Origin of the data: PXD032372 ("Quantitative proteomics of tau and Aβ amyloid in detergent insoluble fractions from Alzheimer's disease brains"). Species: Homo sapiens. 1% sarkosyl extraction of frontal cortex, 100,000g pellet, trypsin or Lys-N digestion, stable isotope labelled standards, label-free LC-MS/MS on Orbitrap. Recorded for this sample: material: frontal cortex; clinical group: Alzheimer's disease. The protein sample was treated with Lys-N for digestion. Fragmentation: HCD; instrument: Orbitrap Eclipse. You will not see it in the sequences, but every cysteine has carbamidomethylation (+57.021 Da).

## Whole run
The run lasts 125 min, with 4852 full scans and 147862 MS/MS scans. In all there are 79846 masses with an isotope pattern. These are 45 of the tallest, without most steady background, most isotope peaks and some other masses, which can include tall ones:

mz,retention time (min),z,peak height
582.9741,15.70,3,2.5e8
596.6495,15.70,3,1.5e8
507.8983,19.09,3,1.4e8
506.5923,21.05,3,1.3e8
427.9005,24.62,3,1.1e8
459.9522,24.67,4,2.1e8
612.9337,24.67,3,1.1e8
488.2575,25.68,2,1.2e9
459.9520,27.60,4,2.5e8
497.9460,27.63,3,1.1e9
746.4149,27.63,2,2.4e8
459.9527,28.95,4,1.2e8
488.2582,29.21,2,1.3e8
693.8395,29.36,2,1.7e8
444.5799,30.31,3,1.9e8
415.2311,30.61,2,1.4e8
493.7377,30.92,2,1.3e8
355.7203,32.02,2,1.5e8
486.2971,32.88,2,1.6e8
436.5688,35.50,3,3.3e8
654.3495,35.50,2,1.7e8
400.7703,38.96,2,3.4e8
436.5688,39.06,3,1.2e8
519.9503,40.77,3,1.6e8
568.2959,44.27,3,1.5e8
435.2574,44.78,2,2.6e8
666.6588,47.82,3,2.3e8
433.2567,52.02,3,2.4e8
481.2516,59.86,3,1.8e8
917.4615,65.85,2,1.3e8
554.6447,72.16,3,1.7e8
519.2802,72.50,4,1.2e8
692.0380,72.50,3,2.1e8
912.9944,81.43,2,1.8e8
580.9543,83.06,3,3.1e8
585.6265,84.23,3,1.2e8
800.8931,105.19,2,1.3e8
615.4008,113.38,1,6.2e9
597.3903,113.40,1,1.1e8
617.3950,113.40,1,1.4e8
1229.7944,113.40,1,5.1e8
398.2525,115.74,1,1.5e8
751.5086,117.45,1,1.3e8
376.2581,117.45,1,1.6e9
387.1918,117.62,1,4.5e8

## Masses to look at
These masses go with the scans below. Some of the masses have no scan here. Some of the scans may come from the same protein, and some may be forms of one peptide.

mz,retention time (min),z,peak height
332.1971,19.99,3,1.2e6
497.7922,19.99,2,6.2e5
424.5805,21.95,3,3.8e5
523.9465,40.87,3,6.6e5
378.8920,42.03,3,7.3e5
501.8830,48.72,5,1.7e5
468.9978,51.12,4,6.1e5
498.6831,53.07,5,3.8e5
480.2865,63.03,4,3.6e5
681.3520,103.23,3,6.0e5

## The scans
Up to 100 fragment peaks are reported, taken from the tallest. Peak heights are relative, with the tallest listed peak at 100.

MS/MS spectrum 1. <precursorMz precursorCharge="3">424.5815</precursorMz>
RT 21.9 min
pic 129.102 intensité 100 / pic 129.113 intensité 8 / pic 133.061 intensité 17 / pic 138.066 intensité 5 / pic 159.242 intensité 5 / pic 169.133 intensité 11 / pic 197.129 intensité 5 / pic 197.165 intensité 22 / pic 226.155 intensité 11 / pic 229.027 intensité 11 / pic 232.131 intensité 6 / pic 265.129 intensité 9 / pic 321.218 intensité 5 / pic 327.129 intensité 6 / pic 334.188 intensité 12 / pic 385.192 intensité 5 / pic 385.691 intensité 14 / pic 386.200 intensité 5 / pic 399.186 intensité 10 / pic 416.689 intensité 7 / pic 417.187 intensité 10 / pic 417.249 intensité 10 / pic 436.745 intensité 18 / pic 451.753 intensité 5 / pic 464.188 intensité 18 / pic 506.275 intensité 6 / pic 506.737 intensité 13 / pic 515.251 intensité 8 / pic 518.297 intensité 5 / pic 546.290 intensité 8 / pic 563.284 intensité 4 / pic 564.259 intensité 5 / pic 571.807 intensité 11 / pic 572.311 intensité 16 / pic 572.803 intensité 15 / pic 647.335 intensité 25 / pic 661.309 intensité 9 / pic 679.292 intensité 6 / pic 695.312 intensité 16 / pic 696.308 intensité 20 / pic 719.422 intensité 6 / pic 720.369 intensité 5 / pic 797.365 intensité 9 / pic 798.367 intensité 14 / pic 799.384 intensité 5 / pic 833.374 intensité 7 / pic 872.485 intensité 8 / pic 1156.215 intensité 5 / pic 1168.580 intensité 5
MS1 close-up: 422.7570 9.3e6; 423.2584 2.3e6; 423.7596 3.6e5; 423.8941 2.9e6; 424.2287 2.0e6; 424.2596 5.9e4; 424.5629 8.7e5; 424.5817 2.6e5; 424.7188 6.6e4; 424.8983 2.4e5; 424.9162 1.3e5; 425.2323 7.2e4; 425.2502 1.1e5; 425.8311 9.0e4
Interpreted peaks:
- 647.34: y5
- 436.75: y7^2
- 417.25: y3
- 872.49: y7
- 129.11: R immonium
- 546.29: y4
Proposed peptide: KATVPKTEIRE
Est. probability: 90%
Protein: Small ribosomal subunit protein eS24 (RPS24, P62847)

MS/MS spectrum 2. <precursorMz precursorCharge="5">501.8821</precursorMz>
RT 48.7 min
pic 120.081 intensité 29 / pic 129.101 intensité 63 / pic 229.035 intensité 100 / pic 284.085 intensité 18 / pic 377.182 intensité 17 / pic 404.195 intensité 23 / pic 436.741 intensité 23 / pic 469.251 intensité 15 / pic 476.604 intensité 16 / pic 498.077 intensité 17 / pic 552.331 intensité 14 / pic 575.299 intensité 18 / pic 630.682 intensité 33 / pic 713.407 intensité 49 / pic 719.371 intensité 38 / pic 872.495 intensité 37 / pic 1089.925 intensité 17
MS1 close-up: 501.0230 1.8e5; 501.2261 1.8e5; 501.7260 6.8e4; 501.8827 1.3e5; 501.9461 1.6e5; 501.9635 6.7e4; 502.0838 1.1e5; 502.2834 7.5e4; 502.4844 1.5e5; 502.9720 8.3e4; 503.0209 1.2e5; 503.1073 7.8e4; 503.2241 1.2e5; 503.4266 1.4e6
Interpreted peaks:
- 713.41: y13^2
- 872.50: y7
- 630.68: y17^3
- 120.08: b2-H2O^2
- 436.74: y7^2
- 404.20: b3
Proposed peptide: KQM[Oxidation]VIDVLHPGKATVPKTEIRE
Est. probability: 60%
Protein: Small ribosomal subunit protein eS24 (RPS24, P62847), if the peptide is right

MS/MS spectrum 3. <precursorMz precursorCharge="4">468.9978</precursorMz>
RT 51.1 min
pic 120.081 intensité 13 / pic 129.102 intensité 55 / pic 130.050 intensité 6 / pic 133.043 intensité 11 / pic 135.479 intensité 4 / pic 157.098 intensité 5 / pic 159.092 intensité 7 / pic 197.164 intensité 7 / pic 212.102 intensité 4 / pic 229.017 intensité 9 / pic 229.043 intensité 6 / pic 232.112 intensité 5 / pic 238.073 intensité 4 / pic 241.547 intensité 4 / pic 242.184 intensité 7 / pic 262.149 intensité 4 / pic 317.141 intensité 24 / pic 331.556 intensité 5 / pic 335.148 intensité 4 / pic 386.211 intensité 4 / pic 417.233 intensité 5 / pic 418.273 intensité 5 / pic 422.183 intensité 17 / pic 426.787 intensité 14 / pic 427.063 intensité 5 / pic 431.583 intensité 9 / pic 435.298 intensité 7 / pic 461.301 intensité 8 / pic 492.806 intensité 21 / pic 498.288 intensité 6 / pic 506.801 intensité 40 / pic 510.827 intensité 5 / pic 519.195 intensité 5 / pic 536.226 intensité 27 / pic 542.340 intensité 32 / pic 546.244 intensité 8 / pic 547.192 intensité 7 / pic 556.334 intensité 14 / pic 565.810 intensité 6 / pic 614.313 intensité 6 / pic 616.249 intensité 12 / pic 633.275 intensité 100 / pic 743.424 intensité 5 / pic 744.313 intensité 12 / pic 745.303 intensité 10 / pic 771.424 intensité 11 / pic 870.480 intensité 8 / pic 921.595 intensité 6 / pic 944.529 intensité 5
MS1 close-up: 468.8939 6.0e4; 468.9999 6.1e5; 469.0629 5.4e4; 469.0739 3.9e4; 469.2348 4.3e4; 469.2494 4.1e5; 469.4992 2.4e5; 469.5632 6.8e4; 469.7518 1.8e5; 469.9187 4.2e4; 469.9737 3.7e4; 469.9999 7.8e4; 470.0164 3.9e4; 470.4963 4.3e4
Interpreted peaks:
- 633.28: y5
- 506.80: b8^2
- 536.23: y4
- 317.14: y5^2
- 422.18: y3
- 426.79: b7^2
- 556.33: b9^2
- 616.25: y5-NH3
- 744.31: y6-H2O
- 133.04: C(cam) immonium
- 745.30: y6-NH3
- 242.18: b2
- 498.29: b8-NH3^2
- 519.20: y4-NH3
- 418.27: b7-NH3^2
- 262.15: y2
- 212.10: PN internal
Proposed peptide: KIVLRLECVEPNCRS
Est. probability: 99%
Protein: Large ribosomal subunit protein eL42 (RPL36A, P83881) (or a close relative)

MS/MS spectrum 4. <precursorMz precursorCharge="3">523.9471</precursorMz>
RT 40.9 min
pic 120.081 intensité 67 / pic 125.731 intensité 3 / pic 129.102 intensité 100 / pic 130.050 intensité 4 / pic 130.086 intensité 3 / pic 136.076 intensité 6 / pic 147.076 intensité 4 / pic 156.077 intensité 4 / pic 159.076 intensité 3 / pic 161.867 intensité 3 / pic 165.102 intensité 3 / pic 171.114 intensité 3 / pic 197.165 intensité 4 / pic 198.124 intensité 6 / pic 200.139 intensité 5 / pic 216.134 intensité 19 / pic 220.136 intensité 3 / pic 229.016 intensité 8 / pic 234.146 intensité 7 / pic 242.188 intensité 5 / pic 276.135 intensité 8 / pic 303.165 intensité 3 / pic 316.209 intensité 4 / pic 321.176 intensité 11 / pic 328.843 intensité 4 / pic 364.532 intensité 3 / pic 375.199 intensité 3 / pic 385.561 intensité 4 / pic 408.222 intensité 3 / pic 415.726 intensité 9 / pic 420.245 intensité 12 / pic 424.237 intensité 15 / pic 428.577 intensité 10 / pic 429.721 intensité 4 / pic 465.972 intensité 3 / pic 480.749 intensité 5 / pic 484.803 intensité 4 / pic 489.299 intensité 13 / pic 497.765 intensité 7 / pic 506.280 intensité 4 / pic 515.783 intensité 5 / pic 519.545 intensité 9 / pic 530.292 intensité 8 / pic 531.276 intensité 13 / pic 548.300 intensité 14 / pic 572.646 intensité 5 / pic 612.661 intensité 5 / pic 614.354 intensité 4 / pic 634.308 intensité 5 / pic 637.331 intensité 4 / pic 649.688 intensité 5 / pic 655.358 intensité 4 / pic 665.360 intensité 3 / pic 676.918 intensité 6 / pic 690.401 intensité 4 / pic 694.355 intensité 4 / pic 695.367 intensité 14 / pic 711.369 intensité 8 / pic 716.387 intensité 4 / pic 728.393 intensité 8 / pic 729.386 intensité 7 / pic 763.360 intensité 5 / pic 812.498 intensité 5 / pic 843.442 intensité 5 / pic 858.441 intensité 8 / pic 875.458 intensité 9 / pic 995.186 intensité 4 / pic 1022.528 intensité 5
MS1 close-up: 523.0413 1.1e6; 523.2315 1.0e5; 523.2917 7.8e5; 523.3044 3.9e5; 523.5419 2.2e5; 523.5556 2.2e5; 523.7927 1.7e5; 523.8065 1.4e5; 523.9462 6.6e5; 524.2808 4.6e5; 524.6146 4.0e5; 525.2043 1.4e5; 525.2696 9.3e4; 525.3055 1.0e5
Interpreted peaks:
- 120.08: F immonium
- 216.13: y2-H2O
- 695.37: y6
- 548.30: y5
- 531.28: y5-NH3
- 420.25: y4
- 321.18: y3
- 875.46: b7
- 530.29: y5-H2O
- 858.44: b7-NH3
- 711.37: b6-NH3
- 728.39: b6
- 234.15: y2
- 242.19: b2
- 1022.53: b8
- 429.72: b7-NH3^2
- 614.35: b5
- 303.17: y3-H2O
- 375.20: FQV internal
Proposed peptide: KIKEDNFFQVSKS
Est. probability: 99%
Protein: Riboflavin kinase (RFK, Q969G6)

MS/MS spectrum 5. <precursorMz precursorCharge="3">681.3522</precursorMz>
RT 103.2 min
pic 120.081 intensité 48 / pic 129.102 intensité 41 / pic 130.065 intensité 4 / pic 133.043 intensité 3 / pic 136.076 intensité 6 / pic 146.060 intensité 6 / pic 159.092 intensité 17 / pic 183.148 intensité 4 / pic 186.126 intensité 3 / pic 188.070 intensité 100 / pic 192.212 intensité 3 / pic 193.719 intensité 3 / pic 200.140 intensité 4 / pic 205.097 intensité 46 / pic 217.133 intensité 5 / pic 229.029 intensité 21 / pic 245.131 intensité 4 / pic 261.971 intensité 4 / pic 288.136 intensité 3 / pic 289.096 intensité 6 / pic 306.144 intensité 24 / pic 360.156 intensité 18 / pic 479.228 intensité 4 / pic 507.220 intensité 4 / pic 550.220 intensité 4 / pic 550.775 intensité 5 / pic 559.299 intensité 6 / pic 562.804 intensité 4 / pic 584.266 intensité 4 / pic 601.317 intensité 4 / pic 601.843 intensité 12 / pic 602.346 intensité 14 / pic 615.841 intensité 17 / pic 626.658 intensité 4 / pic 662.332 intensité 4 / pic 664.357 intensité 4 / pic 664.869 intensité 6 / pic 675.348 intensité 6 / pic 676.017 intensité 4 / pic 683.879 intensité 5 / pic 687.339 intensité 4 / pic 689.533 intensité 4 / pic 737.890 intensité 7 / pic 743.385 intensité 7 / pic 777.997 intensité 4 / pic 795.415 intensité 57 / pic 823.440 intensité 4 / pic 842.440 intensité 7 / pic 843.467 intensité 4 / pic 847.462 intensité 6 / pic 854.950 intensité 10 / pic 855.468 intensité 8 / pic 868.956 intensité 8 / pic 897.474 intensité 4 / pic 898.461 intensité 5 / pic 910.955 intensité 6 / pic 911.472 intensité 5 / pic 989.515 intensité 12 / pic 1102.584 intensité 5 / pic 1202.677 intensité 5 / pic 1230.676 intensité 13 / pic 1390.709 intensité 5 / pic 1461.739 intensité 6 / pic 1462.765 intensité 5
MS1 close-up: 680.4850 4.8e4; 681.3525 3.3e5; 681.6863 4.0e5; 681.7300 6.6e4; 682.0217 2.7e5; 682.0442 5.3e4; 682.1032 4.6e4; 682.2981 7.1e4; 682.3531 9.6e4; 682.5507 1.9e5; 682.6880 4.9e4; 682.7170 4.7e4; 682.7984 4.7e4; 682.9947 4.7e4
Interpreted peaks:
- 795.42: b13^2
- 120.08: F immonium
- 205.10: y1
- 306.14: y2
- 360.16: PFD internal
- 615.84: b10^2
- 159.09: W immonium
- 1230.68: b10
- 868.96: b14^2
- 737.89: b12^2
- 559.30: b9^2
- 675.35: precursor-H2O^3
- 847.46: b7
- 910.96: b15-NH3^2
- 289.10: CQ internal
- 1202.68: a10
- 664.36: b11^2
- 507.22: PFDF internal
- 601.32: b5
- 200.14: b2
- 550.22: y4-H2O
- 133.04: C(cam) immonium
- 288.14: y2-H2O
Proposed peptide: KACQIFVRNLPFDFTW
Est. probability: 90%
Protein: Heterogeneous nuclear ribonucleoprotein M (HNRNPM, P52272)

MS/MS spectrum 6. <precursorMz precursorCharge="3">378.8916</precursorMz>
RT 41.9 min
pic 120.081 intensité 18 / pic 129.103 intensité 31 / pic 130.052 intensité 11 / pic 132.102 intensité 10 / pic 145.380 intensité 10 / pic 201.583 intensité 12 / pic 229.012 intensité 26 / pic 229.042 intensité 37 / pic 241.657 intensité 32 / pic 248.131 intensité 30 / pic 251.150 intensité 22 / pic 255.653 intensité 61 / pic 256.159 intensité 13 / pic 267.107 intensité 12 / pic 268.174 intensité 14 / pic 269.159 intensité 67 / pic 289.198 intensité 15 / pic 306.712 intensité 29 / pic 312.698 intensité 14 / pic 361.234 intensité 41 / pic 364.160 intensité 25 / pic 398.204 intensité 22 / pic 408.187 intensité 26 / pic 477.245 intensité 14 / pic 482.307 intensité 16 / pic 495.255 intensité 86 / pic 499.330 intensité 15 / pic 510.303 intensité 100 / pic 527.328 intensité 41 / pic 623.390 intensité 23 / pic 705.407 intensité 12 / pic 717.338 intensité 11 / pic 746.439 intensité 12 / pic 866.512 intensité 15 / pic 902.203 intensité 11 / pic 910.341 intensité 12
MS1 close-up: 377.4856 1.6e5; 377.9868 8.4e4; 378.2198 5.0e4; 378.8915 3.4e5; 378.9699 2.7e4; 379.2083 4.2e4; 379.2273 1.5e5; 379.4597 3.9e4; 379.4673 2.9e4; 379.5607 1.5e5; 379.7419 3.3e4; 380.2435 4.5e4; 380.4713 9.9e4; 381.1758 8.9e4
Interpreted peaks:
- 510.30: b4-NH3
- 495.26: y4
- 269.16: y2
- 255.65: b4-NH3^2
- 527.33: b4
- 248.13: y4^2
- 364.16: PEH internal
- 623.39: b5-NH3
- 398.20: y3
- 251.15: y2-H2O
- 866.51: b7
- 499.33: a4
- 268.17: b2-NH3
- 477.25: y4-H2O
- 267.11: EH internal
- 132.10: y1
Proposed peptide: KRLELPEHL
Est. probability: 98%
Protein: Riboflavin kinase (RFK, Q969G6)

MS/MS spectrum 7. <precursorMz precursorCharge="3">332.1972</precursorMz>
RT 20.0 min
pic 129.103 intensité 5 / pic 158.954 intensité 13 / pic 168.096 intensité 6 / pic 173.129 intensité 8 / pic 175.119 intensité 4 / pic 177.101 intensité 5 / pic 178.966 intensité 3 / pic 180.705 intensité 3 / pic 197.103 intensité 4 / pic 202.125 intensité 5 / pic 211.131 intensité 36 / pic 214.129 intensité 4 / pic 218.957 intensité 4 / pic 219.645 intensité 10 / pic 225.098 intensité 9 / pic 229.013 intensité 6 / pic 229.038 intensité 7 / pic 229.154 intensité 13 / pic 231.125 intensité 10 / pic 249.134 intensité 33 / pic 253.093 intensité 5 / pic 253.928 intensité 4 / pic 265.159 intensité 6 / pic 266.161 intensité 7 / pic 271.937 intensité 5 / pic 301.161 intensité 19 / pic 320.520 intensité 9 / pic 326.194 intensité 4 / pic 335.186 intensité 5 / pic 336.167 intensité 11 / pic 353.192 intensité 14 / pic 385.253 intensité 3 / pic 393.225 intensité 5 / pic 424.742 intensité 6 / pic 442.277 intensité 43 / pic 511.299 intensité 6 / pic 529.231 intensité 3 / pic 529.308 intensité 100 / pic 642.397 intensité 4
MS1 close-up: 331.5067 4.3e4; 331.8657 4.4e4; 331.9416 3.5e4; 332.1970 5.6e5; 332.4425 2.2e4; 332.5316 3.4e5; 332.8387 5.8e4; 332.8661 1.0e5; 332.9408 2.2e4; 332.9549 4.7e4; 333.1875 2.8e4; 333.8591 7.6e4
Interpreted peaks:
- 529.31: y5
- 442.28: y4
- 249.13: b2-NH3
- 301.16: SGR internal
- 353.19: b3
- 229.15: y2
- 336.17: b3-NH3
- 225.10: HS internal
- 266.16: b2
- 265.16: y5^2
- 511.30: y5-H2O
- 424.74: y8-H2O^2
- 168.10: b3-H2O^2
- 335.19: b3-H2O
- 177.10: b3^2
- 642.40: y6
- 214.13: GR internal
- 197.10: HS-CO internal
- 326.19: precursor-H2O^3
- 385.25: y3
Proposed peptide: KHSLSGRPL
Est. probability: 99%
Protein: Heterogeneous nuclear ribonucleoprotein M (HNRNPM, P52272)

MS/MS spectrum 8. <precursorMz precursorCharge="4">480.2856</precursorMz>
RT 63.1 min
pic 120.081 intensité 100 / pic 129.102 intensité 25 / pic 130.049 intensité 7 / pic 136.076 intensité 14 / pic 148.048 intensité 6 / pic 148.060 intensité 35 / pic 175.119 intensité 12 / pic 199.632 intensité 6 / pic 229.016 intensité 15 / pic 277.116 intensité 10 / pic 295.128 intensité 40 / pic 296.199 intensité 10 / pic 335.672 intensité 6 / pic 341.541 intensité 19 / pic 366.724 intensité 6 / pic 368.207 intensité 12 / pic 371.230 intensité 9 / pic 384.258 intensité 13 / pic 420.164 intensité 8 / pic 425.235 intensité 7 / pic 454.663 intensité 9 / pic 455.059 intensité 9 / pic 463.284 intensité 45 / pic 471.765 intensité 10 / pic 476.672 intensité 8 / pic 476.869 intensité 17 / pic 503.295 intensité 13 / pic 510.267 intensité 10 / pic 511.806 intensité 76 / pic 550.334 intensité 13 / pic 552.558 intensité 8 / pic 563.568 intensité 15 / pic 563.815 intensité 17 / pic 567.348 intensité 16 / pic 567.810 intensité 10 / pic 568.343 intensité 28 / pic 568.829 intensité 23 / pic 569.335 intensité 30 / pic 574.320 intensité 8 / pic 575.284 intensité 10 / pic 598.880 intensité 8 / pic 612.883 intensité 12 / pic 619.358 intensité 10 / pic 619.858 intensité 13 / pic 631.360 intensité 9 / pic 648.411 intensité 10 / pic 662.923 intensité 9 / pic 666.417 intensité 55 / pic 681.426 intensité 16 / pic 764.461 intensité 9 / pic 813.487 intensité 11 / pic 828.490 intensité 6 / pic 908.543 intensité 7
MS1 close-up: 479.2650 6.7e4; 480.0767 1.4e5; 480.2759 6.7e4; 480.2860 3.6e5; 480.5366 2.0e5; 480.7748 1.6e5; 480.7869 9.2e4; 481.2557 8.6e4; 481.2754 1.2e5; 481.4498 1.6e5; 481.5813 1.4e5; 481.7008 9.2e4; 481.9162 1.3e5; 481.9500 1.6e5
Interpreted peaks:
- 511.81: y9^2
- 463.28: y8^2
- 569.34: y10^2 iso1
- 568.34: b6
- 568.83: y10^2
- 341.54: y9^3
- 681.43: b7
- 503.30: y9-NH3^2
- 550.33: b6-H2O
- 384.26: b4
- 619.86: y11^2 iso1
- 175.12: y1
- 619.36: y11^2
- 764.46: b8-H2O
Proposed peptide: KAALPSLTNPPSLSPIRR
Est. probability: 90%
Protein: Huntingtin (HTT, P42858)

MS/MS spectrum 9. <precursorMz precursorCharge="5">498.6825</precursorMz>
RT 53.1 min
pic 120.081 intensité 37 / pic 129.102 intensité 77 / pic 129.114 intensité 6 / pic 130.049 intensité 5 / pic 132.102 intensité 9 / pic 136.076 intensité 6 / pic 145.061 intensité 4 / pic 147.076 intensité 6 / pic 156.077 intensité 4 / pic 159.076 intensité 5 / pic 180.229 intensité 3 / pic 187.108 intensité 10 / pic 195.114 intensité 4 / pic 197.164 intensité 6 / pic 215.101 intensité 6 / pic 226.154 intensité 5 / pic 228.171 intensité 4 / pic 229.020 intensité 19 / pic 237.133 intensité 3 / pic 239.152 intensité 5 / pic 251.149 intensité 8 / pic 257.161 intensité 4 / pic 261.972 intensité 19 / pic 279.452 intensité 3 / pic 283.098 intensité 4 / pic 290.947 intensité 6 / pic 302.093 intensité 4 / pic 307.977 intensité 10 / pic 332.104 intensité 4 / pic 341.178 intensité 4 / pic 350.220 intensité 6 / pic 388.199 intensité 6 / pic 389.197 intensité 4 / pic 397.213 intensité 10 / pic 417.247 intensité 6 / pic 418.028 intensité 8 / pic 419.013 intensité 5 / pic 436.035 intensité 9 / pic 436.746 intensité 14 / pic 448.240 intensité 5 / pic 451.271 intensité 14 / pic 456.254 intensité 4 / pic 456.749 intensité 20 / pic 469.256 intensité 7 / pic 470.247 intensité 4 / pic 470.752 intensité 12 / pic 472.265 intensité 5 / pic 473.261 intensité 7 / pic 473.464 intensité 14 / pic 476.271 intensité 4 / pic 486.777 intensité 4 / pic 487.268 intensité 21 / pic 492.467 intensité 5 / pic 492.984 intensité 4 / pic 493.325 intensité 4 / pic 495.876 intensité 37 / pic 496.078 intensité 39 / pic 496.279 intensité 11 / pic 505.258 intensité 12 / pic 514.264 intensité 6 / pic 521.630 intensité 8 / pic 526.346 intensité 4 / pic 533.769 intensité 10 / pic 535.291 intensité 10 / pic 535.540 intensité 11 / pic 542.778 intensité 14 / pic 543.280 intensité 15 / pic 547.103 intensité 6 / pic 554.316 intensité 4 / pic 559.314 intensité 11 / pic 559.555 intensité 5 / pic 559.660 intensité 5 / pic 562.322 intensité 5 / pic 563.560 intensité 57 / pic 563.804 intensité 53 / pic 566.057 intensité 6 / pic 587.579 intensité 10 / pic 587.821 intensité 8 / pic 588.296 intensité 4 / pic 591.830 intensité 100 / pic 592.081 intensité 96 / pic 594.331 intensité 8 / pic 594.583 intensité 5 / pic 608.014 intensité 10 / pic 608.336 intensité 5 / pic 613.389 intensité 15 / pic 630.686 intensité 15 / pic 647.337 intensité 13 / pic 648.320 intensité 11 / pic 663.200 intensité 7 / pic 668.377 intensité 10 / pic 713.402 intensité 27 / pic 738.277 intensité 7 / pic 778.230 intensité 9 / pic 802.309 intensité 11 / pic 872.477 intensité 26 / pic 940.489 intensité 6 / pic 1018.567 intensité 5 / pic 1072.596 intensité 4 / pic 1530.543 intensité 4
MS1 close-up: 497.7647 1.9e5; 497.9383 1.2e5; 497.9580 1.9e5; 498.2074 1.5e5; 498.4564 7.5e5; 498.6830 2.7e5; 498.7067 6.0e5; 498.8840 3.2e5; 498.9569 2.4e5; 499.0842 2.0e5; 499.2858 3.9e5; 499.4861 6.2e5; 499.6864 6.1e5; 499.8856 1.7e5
Relative to scan 1, the neutral mass is about 1217.65 Da heavier. The peaks in common include that scan's y3, y5, y7 and y7^2.
Interpreted peaks:
- 563.80: y10-NH3^2
- 120.08: b2-H2O^2
- 713.40: y13^2
- 872.48: y7
- 487.27: b4
- 630.69: y17^3
- 436.75: y7^2
- 647.34: y5
- 559.31: y15^3
- 668.38: y18^3
- 521.63: y14^3
- 469.26: b4-H2O
- 388.20: b3
- 129.11: R immonium
- 350.22: VLH internal
- 417.25: y3
- 239.15: b2-H2O
- 130.05: y1-H2O
- 470.25: b4-NH3
- 257.16: b2
- 1072.60: y9
Proposed peptide: KQMVIDVLHPGKATVPKTEIRE
Est. probability: 99%
Protein: Small ribosomal subunit protein eS24 (RPS24, P62847)

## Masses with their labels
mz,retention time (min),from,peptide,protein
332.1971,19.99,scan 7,KHSLSGRPL,HNRNPM
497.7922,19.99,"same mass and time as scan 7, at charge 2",KHSLSGRPL,HNRNPM
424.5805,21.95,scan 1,KATVPKTEIRE,RPS24
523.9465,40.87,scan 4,KIKEDNFFQVSKS,RFK
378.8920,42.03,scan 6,KRLELPEHL,RFK
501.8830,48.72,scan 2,KQM[Oxidation]VIDVLHPGKATVPKTEIRE (uncertain),"RPS24, if the peptide is right"
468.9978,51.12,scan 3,KIVLRLECVEPNCRS,RPL36A (or a close relative)
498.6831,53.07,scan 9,KQMVIDVLHPGKATVPKTEIRE,RPS24
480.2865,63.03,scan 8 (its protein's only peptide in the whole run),KAALPSLTNPPSLSPIRR,HTT (rests on one peptide)
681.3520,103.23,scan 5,KACQIFVRNLPFDFTW,HNRNPM

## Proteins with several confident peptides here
- Scans 1 and 9: 2 peptides of Small ribosomal subunit protein eS24 (RPS24, P62847). These scans cover residues 21-42 of its 133 residues. Scan 2 may belong here too.
- Scans 4 and 6: 2 peptides of Riboflavin kinase (RFK, Q969G6). These scans cover residues 128-149 of its 155 residues.
- Scans 5 and 7: 2 peptides of Heterogeneous nuclear ribonucleoprotein M (HNRNPM, P52272). These scans cover residues 134-142 and 651-666 of its 730 residues.